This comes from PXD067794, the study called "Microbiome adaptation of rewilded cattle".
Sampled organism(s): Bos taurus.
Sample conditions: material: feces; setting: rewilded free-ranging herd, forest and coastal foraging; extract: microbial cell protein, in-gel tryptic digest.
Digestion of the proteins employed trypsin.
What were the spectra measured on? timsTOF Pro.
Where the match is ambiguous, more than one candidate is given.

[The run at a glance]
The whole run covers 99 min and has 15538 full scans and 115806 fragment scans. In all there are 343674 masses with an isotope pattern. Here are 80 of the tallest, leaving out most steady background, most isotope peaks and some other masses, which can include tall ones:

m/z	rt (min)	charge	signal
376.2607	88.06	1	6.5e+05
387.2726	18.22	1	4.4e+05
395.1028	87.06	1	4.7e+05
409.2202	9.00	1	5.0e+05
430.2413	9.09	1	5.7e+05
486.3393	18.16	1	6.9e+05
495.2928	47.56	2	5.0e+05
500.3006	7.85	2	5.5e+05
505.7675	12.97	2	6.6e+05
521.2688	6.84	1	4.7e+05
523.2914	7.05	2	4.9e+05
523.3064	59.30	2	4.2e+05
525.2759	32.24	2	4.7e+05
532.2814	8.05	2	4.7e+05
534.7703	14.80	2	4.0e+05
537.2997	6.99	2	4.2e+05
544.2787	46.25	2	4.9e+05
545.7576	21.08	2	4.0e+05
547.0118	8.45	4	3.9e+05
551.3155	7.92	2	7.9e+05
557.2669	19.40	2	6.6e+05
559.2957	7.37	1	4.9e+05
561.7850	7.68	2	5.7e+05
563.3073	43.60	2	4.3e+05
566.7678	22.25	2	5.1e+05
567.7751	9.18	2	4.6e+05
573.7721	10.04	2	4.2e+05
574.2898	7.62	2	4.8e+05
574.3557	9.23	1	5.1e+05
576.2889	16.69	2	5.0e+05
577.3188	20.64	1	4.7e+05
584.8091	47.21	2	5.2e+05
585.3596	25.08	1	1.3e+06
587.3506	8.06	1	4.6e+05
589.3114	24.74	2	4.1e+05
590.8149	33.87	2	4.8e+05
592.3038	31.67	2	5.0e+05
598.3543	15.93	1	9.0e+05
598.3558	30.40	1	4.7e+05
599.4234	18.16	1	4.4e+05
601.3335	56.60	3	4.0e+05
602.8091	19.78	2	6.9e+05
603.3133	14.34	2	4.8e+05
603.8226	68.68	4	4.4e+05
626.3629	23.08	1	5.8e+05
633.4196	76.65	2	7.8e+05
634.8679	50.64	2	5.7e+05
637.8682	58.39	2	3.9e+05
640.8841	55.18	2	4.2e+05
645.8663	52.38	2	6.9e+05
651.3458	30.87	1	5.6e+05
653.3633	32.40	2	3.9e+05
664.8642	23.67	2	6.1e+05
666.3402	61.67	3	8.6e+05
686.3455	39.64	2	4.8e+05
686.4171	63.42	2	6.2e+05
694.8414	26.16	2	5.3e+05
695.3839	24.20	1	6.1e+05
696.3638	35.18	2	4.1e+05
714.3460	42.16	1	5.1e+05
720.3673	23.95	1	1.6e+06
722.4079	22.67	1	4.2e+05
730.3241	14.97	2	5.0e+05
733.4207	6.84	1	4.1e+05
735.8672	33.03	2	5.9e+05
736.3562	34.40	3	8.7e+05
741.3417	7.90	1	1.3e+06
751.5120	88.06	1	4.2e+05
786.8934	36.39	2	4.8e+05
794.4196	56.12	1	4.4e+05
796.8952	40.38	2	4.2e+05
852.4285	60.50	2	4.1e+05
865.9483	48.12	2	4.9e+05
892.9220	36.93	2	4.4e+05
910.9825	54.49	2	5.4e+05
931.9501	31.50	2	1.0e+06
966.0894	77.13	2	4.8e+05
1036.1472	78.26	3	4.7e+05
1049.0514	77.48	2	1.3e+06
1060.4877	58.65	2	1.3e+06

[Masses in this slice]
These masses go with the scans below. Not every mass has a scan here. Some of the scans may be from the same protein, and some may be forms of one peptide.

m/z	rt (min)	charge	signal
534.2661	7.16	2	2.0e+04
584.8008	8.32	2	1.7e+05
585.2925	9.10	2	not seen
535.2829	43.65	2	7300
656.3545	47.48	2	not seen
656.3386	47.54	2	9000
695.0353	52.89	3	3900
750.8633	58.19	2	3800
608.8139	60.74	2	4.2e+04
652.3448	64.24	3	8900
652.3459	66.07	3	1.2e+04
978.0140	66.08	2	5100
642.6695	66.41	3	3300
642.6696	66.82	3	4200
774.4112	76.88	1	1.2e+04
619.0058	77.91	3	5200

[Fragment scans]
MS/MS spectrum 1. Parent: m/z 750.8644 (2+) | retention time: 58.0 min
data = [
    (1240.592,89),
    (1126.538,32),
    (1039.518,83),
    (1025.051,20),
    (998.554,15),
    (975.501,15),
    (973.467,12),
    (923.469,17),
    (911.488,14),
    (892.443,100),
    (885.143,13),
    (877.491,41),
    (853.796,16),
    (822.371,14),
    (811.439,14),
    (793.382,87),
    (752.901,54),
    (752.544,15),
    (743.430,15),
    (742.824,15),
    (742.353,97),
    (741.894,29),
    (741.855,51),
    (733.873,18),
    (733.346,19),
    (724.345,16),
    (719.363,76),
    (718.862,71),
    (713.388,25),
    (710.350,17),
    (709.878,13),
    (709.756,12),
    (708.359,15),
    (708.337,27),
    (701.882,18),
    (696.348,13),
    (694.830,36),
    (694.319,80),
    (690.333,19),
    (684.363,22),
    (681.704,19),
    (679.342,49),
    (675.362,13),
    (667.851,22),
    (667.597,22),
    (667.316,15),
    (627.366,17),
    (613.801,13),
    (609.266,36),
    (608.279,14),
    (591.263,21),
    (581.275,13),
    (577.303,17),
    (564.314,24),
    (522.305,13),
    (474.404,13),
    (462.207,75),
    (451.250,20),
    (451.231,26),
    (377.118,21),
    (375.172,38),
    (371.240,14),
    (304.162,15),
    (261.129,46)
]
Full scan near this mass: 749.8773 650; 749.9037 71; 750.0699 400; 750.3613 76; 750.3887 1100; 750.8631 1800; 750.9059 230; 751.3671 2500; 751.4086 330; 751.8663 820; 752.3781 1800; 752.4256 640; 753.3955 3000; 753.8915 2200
Possible sequences:
1. IM[Oxidation]NSFVNDIFER | secure, 98%
Protein: Histone H2B type 1-K (H2BC12, Q2M2T1) (or a close relative)
Peak labels: 261.129 (b2), 304.162 (y2), 375.172 (b3), 451.231 (y3), 462.207 (b4), 564.314 (y4), 581.275 (a5), 591.263 (b5-H2O), 609.266 (b5), 679.342 (y5), 690.333 (b6-H2O), 694.319 (y11++), 708.337 (b6), 718.862 (precursor-CH4SO++), 719.363 (precursor-CH4SO++ isotope), 741.855 (precursor-H2O++), 742.353 (precursor-NH3++), 793.382 (y6), 822.371 (b7), 892.443 (y7), 1039.518 (y8), 1126.538 (y9), 1240.592 (y10)

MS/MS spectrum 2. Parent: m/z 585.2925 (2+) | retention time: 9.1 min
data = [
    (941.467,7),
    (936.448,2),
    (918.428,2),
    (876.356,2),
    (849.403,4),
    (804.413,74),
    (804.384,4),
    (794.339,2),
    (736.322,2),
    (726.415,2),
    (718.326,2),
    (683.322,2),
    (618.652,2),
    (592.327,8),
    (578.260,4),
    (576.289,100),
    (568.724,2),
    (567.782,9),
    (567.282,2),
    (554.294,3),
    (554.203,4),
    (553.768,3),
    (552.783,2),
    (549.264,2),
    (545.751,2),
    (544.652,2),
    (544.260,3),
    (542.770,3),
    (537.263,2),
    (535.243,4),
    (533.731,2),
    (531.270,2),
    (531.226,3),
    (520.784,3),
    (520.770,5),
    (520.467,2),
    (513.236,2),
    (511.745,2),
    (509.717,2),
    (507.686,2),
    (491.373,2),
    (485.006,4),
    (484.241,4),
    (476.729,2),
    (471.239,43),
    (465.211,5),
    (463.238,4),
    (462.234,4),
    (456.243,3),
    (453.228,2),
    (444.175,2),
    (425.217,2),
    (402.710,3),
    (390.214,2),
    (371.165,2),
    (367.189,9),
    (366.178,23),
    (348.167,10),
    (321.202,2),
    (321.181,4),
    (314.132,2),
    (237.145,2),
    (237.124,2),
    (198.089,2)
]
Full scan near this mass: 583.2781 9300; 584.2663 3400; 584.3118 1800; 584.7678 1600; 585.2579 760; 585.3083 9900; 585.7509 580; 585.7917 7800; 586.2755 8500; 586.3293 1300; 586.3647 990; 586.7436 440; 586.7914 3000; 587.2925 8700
Possible sequences:
1. Q[Deamidated]VHPDTGISSK | secure, 99%
Protein: Histone H2B type 1-K (H2BC12, Q2M2T1) (or a close relative)
Peak labels: 321.181 (y3), 348.167 (b3-H2O), 366.178 (b3), 402.710 (y8++), 425.217 (b8++), 462.234 (y9-H2O++), 463.238 (b4), 471.239 (y9++), 484.241 (int. PDTGI), 520.770 (y10++), 576.289 (precursor-H2O++), 578.260 (b5), 592.327 (y6), 718.326 (b7-H2O), 736.322 (b7), 804.413 (y8), 849.403 (b8), 918.428 (b9-H2O), 936.448 (b9), 941.467 (y9)

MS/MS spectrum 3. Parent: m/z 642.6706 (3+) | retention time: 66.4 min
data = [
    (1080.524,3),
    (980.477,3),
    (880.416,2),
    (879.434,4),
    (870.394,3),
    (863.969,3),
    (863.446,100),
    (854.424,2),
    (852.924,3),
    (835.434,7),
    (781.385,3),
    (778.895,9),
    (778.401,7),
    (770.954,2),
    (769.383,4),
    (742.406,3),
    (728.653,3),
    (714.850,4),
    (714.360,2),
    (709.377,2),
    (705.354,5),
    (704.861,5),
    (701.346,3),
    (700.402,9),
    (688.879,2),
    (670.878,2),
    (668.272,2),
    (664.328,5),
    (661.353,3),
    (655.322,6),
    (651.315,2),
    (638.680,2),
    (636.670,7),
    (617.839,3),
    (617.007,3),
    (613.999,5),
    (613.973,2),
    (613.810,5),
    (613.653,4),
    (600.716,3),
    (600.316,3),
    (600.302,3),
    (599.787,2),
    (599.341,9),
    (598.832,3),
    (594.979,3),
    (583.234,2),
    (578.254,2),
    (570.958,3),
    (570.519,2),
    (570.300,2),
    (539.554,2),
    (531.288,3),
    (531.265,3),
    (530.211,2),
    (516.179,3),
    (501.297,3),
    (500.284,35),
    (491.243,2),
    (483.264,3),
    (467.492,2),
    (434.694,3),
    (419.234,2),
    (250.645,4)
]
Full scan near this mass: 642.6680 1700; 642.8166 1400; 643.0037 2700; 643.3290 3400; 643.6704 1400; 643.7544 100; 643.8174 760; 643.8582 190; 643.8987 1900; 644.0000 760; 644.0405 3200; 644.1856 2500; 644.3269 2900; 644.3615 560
Possible sequences:
1. SLGLT[Formyl]DDHIVFTVPIDR | outside chance, 35%
2. other | favoured, 65%
Protein: Lipocalin 2 (LCN2, E1B6Z6), if the peptide is right
Peak labels: 250.645 (y4++), 483.264 (y4-NH3), 500.284 (y4), 531.265 (b10-H2O++), 598.832 (y10++), 599.341 (y5), 613.810 (b11++), 636.670 (precursor-H2O+++), 655.322 (b12-H2O++), 664.328 (b12++), 700.402 (y6), 704.861 (b13-H2O++), 705.354 (y12-NH3++), 769.383 (y13-H2O++), 778.401 (y13++), 854.424 (y15-H2O++), 863.446 (y15++), 980.477 (b9)

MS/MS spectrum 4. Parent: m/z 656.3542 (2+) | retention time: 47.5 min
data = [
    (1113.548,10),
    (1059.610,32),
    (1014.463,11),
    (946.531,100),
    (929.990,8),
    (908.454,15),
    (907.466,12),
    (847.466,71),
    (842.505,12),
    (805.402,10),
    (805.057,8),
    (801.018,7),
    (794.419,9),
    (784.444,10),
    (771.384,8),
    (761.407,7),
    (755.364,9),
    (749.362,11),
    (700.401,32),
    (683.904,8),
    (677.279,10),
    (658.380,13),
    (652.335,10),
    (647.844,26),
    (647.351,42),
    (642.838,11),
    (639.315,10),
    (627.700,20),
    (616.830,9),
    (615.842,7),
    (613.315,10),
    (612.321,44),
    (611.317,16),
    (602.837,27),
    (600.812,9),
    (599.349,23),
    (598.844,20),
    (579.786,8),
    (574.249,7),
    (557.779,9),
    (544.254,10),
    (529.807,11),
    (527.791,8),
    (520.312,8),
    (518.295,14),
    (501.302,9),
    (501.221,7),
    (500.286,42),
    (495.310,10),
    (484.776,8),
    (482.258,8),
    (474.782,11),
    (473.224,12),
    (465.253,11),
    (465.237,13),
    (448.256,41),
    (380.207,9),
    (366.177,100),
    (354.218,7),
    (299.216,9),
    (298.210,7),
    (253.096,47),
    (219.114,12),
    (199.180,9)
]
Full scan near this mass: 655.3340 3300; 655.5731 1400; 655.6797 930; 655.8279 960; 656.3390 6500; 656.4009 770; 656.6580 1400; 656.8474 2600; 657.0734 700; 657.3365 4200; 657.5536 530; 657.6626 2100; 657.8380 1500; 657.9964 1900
Possible sequences:
1. DHIVFTVPIDR | secure, 99%
Protein: Lipocalin 2 (LCN2, E1B6Z6)
Peak labels: 253.096 (b2), 366.177 (b3), 465.253 (b4), 500.286 (y4), 598.844 (y10++), 599.349 (y5), 612.321 (b5), 647.351 (precursor-H2O++), 647.844 (precursor-NH3++), 700.401 (y6), 794.419 (b7-H2O), 847.466 (y7), 946.531 (y8), 1059.610 (y9)

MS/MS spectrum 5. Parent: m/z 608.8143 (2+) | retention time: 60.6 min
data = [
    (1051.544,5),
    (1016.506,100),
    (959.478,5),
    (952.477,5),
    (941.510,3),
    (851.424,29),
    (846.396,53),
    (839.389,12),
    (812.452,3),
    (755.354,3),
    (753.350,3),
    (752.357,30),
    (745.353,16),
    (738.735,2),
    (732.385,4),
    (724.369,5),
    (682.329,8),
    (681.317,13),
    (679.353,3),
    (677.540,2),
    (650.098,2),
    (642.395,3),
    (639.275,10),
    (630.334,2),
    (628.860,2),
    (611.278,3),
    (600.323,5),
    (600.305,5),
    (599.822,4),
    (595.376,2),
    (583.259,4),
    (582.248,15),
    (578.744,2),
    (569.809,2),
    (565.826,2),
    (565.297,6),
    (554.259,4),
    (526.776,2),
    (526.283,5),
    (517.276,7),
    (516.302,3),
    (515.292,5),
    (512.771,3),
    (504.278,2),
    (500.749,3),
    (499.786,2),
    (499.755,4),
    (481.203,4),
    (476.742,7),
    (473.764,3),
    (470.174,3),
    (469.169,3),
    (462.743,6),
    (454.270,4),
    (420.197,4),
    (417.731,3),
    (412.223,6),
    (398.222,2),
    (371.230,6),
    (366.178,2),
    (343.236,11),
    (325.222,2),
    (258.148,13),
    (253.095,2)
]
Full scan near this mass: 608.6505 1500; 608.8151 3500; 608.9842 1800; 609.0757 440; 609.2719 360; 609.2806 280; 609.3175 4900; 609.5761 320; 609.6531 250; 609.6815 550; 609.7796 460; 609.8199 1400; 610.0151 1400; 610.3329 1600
Possible sequences:
1. SLGLTDDHIVF | secure, 99%
Protein: Lipocalin 2 (LCN2, E1B6Z6)
Peak labels: 253.095 (int. DH), 258.148 (b3), 343.236 (a4), 366.178 (int. DHI), 371.230 (b4), 420.197 (b8++), 454.270 (b5-H2O), 469.169 (int. TDDH), 476.742 (b9++), 481.203 (int. DDHI), 499.755 (y9-H2O++), 515.292 (y4), 517.276 (b10-H2O++), 526.283 (b10++), 565.297 (y10++), 600.305 (precursor-NH3++), 630.334 (y5), 745.353 (y6), 839.389 (b8), 846.396 (y7), 952.477 (b9), 959.478 (y8), 1016.506 (y9), 1051.544 (b10)

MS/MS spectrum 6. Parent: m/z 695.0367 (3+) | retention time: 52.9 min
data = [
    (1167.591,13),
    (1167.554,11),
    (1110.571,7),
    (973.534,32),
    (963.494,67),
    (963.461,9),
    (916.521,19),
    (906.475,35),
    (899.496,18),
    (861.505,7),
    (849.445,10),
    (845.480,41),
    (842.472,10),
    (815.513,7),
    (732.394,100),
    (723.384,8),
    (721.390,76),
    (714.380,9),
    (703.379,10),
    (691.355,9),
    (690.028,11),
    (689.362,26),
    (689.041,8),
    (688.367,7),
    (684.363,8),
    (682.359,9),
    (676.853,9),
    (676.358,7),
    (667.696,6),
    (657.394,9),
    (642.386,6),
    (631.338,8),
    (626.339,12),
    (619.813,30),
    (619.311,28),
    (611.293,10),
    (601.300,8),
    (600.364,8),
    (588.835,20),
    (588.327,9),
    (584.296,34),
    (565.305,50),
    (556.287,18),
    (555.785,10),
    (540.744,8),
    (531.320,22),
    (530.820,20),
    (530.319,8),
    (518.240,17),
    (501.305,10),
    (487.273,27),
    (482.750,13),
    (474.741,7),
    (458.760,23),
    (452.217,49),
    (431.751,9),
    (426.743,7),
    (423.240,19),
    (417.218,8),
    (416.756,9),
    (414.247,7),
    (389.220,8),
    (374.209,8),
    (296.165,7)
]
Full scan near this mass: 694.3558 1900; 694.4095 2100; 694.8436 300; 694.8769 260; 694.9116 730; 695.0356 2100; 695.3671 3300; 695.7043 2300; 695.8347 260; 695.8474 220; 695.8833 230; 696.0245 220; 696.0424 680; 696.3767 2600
Possible sequences:
1. LVVADLFSAGMVTTSTTLAW | uncertain, 60%
2. other | uncertain, 40%
Protein: Cytochrome P450 2D14 (CYP2D14, Q01361), if the peptide is right
Peak labels: 389.220 (y3), 689.362 (precursor-NH3+++), 845.480 (b8), 916.521 (b9), 973.534 (b10), 1110.571 (y10), 1167.554 (y11)

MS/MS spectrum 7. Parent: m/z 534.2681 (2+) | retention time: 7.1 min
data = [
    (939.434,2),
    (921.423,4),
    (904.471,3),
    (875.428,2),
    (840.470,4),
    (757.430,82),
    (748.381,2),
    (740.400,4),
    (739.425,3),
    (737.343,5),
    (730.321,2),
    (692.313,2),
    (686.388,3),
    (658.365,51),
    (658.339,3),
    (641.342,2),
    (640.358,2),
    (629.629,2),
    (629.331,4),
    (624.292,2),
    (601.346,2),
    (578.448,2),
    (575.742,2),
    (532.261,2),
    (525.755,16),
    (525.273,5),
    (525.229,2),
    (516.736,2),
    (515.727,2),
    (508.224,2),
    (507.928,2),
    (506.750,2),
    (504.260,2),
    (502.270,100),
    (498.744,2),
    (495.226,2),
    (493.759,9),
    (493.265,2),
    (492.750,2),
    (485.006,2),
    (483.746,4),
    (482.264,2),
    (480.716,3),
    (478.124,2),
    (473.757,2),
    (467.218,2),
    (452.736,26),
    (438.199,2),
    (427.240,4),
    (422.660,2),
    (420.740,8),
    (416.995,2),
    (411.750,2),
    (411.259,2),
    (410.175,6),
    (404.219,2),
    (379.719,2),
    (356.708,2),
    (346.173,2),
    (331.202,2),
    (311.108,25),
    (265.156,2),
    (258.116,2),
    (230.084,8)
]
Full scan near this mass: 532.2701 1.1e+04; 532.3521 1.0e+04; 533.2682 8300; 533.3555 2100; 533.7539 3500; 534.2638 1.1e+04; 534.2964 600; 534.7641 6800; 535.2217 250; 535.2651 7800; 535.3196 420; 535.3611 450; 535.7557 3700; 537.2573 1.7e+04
Possible sequences:
1. YM[Oxidation]VGNRPSK | secure, 99%
Protein: Similar to granulysin isoform NKG5 (LOC616323, Q29RG7)
Peak labels: 311.108 (b2), 331.202 (y3), 410.175 (b3), 420.740 (y8-CH4SO++), 427.240 (int. VGNR), 452.736 (y8++), 502.270 (precursor-CH4SO++), 525.273 (precursor-H2O++), 525.755 (precursor-NH3++), 601.346 (y5), 640.358 (y6-H2O), 641.342 (y6-NH3), 658.365 (y6), 737.343 (b6), 739.425 (y7-H2O), 740.400 (y7-NH3), 757.430 (y7), 840.470 (y8-CH4SO), 904.471 (y8), 921.423 (b8)

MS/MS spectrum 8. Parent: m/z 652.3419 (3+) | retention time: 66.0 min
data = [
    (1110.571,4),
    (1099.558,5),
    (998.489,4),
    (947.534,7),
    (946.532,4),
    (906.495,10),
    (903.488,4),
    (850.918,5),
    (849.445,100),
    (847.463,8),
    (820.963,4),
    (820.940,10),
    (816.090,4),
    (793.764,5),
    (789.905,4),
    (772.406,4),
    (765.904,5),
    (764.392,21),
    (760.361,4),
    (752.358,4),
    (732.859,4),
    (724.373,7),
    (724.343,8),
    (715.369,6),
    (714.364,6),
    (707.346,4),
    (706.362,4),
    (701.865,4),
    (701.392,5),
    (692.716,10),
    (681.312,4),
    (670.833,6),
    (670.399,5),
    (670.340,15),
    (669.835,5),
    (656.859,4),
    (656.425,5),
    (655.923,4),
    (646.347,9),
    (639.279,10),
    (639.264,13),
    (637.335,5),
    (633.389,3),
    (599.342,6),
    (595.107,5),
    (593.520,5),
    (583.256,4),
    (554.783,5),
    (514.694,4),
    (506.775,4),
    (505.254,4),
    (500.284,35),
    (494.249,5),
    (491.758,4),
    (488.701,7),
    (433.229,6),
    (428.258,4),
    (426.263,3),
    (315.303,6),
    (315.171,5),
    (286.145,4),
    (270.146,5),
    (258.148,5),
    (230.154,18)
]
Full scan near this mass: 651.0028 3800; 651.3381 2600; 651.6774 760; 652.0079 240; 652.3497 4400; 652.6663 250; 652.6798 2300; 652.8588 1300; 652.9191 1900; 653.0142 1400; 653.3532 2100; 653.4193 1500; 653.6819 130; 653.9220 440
Possible sequences:
1. [Carbamidomethyl]-SLGLTDDHIVFTVPIDR | outside chance, 35%
2. other | favoured, 65%
Protein: Lipocalin 2 (LCN2, E1B6Z6), if the peptide is right
Peak labels: 230.154 (a2), 258.148 (b2), 315.171 (b3), 428.258 (b4), 500.284 (y4), 505.254 (b9++), 554.783 (b10++), 599.342 (y5), 646.347 (precursor-H2O+++), 669.835 (b12-H2O++), 764.392 (y13++), 820.940 (y14++), 847.463 (y7), 849.445 (y15++), 946.532 (y8)

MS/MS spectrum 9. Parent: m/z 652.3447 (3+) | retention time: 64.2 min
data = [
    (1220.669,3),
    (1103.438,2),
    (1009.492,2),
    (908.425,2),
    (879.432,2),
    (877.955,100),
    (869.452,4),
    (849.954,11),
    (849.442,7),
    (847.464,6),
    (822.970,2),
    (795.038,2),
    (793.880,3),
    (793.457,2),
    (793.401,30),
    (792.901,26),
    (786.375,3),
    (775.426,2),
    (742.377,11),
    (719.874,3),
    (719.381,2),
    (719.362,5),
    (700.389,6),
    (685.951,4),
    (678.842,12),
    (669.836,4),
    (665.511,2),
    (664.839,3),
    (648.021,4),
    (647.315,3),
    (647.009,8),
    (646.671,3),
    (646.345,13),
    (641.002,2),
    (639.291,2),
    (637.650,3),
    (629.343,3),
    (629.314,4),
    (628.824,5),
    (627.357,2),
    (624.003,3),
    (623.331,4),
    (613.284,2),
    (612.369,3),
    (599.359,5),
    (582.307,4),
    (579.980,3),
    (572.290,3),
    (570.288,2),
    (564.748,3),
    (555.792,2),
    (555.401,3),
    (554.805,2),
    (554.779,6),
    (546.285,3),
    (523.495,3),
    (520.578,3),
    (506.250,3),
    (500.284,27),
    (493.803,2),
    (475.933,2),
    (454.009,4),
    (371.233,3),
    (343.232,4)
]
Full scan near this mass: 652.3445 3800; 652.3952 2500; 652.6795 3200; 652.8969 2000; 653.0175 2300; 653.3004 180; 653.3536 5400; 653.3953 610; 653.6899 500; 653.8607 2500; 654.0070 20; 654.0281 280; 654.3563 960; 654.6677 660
Against scan 4, the neutral mass is about 643.32 Da heavier. Shared peaks include that scan's y4, y6 and y7. Moved by the same mass: that scan's b3 to 1009.492 (b9 here).
Possible sequences:
1. SLGLTDDH[Carbamidomethyl]IVFTVPIDR | favoured, 70%
2. other | outside chance, 30%
Protein: Lipocalin 2 (LCN2, E1B6Z6), if the peptide is right
Peak labels: 343.232 (a4), 371.233 (b4), 500.284 (y4), 554.779 (b10++), 623.331 (y16+++), 627.357 (y10++), 646.345 (precursor-H2O+++), 646.671 (precursor-NH3+++), 669.836 (b12-H2O++), 678.842 (b12++), 700.389 (y6), 742.377 (y12++), 792.901 (y13++), 793.401 (y13++ isotope), 847.464 (y7), 849.442 (y14++), 869.452 (y15-NH3++), 877.955 (y15++), 1009.492 (b9)

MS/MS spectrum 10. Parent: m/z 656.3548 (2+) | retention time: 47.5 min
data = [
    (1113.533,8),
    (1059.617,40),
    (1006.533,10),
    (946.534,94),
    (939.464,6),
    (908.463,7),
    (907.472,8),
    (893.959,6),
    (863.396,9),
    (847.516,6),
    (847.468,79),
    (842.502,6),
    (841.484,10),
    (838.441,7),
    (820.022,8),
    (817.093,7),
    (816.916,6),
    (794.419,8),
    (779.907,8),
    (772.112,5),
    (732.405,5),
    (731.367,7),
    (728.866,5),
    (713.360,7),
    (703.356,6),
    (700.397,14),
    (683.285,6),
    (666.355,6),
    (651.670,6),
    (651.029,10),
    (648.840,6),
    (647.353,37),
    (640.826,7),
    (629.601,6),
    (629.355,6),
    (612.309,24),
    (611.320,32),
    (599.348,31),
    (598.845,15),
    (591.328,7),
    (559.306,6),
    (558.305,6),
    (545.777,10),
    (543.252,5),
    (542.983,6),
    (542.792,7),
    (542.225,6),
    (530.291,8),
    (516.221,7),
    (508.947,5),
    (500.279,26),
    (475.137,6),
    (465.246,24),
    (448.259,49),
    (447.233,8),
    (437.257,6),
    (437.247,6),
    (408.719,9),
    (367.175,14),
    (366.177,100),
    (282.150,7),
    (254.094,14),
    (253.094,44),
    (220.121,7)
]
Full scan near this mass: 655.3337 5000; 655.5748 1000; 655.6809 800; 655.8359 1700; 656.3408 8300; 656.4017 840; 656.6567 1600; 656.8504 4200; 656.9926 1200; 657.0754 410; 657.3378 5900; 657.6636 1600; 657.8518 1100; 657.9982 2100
The same precursor as scan 4 and at about the same time. Recurring here: scan 4's b5, y4, y5, y6, y7, y8, y9 and y10++.
Possible sequences:
1. DHIVFTVPIDR | secure, 99%
Protein: Lipocalin 2 (LCN2, E1B6Z6)
Peak labels: 253.094 (b2), 366.177 (b3), 437.247 (a4), 447.233 (b4-H2O), 465.246 (b4), 500.279 (y4), 598.845 (y10++), 599.348 (y5), 612.309 (b5), 647.353 (precursor-H2O++), 700.397 (y6), 713.360 (b6), 794.419 (b7-H2O), 847.468 (y7), 946.534 (y8), 1059.617 (y9)

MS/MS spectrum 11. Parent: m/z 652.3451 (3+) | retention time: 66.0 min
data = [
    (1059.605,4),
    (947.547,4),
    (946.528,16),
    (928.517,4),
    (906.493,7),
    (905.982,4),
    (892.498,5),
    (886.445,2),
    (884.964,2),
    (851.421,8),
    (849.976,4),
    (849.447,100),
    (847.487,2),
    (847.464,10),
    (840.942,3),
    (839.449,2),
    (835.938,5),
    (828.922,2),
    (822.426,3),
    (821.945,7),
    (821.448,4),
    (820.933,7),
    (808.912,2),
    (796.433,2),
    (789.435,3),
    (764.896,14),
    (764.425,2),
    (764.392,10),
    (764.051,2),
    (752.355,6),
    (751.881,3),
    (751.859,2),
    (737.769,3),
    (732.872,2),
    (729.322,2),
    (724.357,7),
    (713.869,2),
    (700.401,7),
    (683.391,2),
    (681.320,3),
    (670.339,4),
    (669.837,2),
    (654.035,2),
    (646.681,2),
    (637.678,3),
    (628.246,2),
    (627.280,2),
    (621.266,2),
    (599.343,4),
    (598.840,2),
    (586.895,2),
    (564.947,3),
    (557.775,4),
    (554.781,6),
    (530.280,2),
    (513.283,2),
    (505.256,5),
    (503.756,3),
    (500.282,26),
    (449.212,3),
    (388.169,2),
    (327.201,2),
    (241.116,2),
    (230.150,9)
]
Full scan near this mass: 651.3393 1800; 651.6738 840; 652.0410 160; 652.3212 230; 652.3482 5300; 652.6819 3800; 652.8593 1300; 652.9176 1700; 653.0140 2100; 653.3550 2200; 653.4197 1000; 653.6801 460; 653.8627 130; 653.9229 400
Against scan 10, the neutral mass is about 643.32 Da heavier. The peaks in common include scan 10's y4, y5, y6, y7, y8, y9 and y10++.
Possible sequences:
1. [Carbamidomethyl]-SLGLTDDHIVFTVPIDR | probable, 85%
2. other | outside chance, 15%
Protein: Lipocalin 2 (LCN2, E1B6Z6)
Peak labels: 230.150 (a2), 500.282 (y4), 505.256 (b9++), 554.781 (b10++), 598.840 (y10++), 599.343 (y5), 646.681 (precursor-NH3+++), 669.837 (b12-H2O++), 670.339 (b12-H2O++ isotope), 700.401 (y6), 713.869 (y12++), 764.392 (y13++), 764.896 (y13++ isotope), 820.933 (y14++), 840.942 (y15-NH3++), 847.464 (y7), 849.447 (y15++), 905.982 (y16++), 928.517 (y8-H2O), 946.528 (y8), 1059.605 (y9)

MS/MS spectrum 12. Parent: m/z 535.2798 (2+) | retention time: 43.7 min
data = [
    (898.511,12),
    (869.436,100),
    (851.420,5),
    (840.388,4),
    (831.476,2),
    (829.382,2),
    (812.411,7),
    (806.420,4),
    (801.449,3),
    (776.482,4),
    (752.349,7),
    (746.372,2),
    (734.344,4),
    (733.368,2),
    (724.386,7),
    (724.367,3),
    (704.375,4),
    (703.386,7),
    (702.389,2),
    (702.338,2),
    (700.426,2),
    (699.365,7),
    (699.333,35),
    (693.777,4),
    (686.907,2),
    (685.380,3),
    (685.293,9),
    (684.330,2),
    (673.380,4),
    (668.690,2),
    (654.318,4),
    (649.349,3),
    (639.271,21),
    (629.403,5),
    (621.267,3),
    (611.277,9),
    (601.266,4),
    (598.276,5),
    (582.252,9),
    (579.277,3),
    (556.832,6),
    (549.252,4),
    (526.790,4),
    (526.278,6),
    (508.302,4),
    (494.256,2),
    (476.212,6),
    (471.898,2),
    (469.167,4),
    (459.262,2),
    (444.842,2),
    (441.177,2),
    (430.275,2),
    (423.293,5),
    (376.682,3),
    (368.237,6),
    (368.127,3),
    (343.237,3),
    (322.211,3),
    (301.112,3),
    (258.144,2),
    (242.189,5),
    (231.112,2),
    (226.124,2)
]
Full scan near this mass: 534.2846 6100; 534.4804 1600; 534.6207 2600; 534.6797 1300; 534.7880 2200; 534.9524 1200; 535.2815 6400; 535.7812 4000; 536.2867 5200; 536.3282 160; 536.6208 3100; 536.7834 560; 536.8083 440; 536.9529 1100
Against scan 5, this peptide measures about 147.07 Da lighter. Recurring here: that scan's b3. Shifted by that mass: that scan's y6 to 598.276 (y5 here), y7 to 699.333 (y6 here), y8 to 812.411 (y7 here), y9 to 869.436 (y8 here).
Possible sequences:
1. SLGLTDDHIV | secure, 99%
Protein: Lipocalin 2 (LCN2, E1B6Z6)
Peak labels: 258.144 (b3), 469.167 (int. TDDH), 526.278 (precursor-H2O++), 598.276 (y5), 684.330 (b7-H2O), 699.333 (y6), 702.338 (b7), 812.411 (y7), 851.420 (y8-H2O), 869.436 (y8)

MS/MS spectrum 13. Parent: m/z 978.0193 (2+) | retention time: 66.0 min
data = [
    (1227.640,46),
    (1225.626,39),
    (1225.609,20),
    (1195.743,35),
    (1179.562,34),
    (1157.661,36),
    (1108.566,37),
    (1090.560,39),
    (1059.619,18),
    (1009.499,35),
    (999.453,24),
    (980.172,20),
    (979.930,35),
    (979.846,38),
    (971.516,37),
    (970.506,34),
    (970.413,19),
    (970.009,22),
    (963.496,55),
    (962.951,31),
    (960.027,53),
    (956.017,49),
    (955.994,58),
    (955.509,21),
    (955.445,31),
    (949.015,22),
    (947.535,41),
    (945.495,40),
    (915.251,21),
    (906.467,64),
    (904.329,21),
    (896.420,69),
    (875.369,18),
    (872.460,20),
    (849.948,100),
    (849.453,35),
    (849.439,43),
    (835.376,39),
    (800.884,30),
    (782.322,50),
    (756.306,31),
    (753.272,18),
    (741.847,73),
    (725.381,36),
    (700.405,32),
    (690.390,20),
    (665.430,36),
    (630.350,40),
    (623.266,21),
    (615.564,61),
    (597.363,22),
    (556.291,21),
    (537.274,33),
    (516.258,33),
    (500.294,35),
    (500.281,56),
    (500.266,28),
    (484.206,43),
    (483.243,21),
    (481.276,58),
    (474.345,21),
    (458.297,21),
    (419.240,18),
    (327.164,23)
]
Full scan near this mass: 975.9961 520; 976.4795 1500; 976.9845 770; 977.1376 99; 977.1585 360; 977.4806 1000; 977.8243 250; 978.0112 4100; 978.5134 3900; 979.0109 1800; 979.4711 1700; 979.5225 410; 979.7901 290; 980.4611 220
Possible sequences:
1. [Carbamidomethyl]-SLGLTDDHIVFTVPIDR | outside chance, 15%
2. SLGLTDDH[Carbamidomethyl]IVFTVPIDR | outside chance, 10%
3. other | favoured, 75%
Protein: Lipocalin 2 (LCN2, E1B6Z6), if the peptide is right
Peak labels (best match): 500.281 (y4), 700.405 (y6), 849.453 (y15++), 896.420 (b8), 1009.499 (b9), 1059.619 (y9), 1090.560 (b10-H2O), 1108.566 (b10)

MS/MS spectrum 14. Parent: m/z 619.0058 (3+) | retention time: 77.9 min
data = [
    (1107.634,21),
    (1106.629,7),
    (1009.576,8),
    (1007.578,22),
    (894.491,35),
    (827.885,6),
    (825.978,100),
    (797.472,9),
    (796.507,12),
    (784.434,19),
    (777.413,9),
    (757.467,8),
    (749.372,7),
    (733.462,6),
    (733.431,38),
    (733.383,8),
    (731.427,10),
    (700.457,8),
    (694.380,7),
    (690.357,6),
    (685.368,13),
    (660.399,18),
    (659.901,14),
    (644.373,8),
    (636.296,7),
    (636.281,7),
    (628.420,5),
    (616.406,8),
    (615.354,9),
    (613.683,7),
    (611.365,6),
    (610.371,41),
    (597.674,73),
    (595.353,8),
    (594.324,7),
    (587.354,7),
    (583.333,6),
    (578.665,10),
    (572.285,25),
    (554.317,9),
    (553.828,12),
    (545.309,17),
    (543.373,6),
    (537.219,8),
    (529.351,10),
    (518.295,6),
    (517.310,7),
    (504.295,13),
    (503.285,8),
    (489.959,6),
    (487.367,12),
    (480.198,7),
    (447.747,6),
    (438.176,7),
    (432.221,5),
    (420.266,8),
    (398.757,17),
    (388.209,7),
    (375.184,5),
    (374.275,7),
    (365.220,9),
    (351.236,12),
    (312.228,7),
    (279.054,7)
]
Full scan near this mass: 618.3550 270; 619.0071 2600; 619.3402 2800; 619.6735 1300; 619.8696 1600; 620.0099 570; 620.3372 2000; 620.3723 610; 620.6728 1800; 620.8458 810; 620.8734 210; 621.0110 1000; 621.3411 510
Possible sequences:
1. GM[Oxidation]GGAFVLVYDELKKVI | secure, 99%
Protein: ADP/ATP translocase (SLC25A5, A0A3Q1MWD4)
Peak labels: 312.228 (int. VLV), 487.367 (y4), 504.295 (y8++), 537.219 (b6), 545.309 (y9-NH3++), 553.828 (y9++), 572.285 (b7-CH4SO), 597.674 (precursor-CH4SO+++), 610.371 (y10++), 636.281 (b7), 659.901 (y11++), 660.399 (y11++ isotope), 685.368 (b8-CH4SO), 733.431 (y12++), 749.372 (b8), 784.434 (b9-CH4SO), 797.472 (y14++), 825.978 (y15++), 1007.578 (y8), 1106.629 (y9)

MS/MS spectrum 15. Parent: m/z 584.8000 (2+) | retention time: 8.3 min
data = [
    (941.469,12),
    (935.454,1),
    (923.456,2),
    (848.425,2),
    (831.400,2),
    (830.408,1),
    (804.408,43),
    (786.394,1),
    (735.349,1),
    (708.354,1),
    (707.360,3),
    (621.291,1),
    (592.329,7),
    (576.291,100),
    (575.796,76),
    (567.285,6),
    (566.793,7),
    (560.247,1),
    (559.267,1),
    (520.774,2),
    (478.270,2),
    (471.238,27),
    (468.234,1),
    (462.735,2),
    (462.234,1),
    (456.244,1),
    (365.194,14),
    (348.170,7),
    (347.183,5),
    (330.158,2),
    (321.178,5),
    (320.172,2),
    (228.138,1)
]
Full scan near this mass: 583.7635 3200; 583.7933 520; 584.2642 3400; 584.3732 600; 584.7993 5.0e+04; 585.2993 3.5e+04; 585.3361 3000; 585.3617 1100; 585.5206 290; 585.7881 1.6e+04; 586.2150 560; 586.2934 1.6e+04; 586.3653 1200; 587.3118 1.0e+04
Compared with scan 2, the neutral mass is about 0.99 Da lighter. The peaks in common include that scan's y3, y6, y8, y9, y9++ and y10++. Shifted by that mass: scan 2's b3 to 365.194, b7 to 735.349, b8 to 848.425, b9 to 935.454.
Possible sequences:
1. QVHPDTGISSK | secure, 99%
Protein: Histone H2B type 1-K (H2BC12, Q2M2T1) (or a close relative)
Peak labels: 228.138 (b2), 321.178 (y3), 347.183 (b3-H2O), 348.170 (b3-NH3), 365.194 (b3), 462.234 (y9-H2O++), 468.234 (b9++), 471.238 (y9++), 520.774 (y10++), 559.267 (b5-H2O), 560.247 (b5-NH3), 575.796 (precursor-H2O++), 576.291 (precursor-NH3++), 592.329 (y6), 707.360 (y7), 735.349 (b7), 786.394 (y8-H2O), 804.408 (y8), 830.408 (b8-H2O), 831.400 (b8-NH3), 848.425 (b8), 923.456 (y9-H2O), 935.454 (b9), 941.469 (y9)

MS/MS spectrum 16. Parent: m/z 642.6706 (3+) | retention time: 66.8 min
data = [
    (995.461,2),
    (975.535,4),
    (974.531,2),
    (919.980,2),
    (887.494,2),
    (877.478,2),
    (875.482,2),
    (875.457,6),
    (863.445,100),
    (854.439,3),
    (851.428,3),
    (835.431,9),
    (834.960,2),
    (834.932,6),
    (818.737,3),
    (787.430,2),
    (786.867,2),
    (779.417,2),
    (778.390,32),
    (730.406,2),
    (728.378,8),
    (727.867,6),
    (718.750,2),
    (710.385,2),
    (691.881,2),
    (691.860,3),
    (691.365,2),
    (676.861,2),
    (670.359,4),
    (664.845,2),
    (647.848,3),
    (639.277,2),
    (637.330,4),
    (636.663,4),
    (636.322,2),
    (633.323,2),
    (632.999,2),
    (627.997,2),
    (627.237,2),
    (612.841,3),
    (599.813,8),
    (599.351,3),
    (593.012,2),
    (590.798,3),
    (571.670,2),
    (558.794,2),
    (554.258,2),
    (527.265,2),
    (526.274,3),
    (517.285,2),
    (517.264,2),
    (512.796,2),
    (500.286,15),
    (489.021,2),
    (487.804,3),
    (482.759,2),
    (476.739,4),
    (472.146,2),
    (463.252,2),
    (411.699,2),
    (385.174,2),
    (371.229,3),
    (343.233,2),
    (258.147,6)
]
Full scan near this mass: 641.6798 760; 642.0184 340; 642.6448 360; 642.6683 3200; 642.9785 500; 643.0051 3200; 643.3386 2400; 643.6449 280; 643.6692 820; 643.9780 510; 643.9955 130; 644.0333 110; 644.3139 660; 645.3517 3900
Against scan 11, the neutral mass is about 29.02 Da lighter. The peaks in common include that scan's y4 and y5. Moved by the same mass, divided by the ion's charge: scan 11's y15++ to 834.932 (y14++ here).
Possible sequences:
1. SLGLTDDHIVFT[Formyl]VPIDR | probable, 90%
Protein: Lipocalin 2 (LCN2, E1B6Z6)
Peak labels: 258.147 (b3), 343.233 (a4), 371.229 (b4), 476.739 (b9++), 500.286 (y4), 517.264 (b10-H2O++), 526.274 (b10++), 590.798 (b11-H2O++), 599.351 (y5), 599.813 (b11++), 612.841 (y10++), 636.663 (precursor-H2O+++), 670.359 (y11++), 710.385 (y6-H2O), 727.867 (y12++), 778.390 (y13++), 834.932 (y14++), 835.431 (y14++ isotope), 854.439 (y15-H2O++), 863.445 (y15++), 875.457 (y7), 919.980 (y16++), 974.531 (y8)

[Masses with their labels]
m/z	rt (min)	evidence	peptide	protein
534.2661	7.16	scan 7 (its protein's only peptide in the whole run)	YM[Oxidation]VGNRPSK	Similar to granulysin isoform NKG5 (Q29RG7) (rests on one peptide)
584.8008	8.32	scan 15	QVHPDTGISSK	H2BC12 (or a close relative)
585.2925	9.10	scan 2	Q[Deamidated]VHPDTGISSK	H2BC12 (or a close relative)
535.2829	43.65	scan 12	SLGLTDDHIV	LCN2
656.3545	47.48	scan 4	DHIVFTVPIDR	LCN2
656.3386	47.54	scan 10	DHIVFTVPIDR	LCN2
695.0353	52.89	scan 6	LVVADLFSAGMVTTSTTLAW (uncertain)	CYP2D14, if the peptide is right
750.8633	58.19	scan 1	IM[Oxidation]NSFVNDIFER	H2BC12 (or a close relative)
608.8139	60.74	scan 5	SLGLTDDHIVF	LCN2
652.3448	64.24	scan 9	SLGLTDDH[Carbamidomethyl]IVFTVPIDR (uncertain)	LCN2, if the peptide is right
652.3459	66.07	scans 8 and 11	[Carbamidomethyl]-SLGLTDDHIVFTVPIDR	LCN2
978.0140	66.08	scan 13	[Carbamidomethyl]-SLGLTDDHIVFTVPIDR (only a guess)	LCN2, if the peptide is right
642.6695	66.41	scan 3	SLGLT[Formyl]DDHIVFTVPIDR (only a guess)	LCN2, if the peptide is right
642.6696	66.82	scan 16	SLGLTDDHIVFT[Formyl]VPIDR	LCN2
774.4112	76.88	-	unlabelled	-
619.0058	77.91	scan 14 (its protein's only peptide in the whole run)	GM[Oxidation]GGAFVLVYDELKKVI	SLC25A5 (rests on one peptide)

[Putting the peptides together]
- Scans 1, 2 and 15: 2 peptides of Histone H2B type 1-K (H2BC12, Q2M2T1). These scans cover residues 48-58 and 62-73 of its 126 residues. Each could also come from a close relative.
- Scans 4, 5, 10, 11, 12 and 16: 4 peptides of Lipocalin 2 (LCN2, E1B6Z6). These scans cover residues 195-211 of its 216 residues. Scans 3, 8, 9 and 13 may belong here too.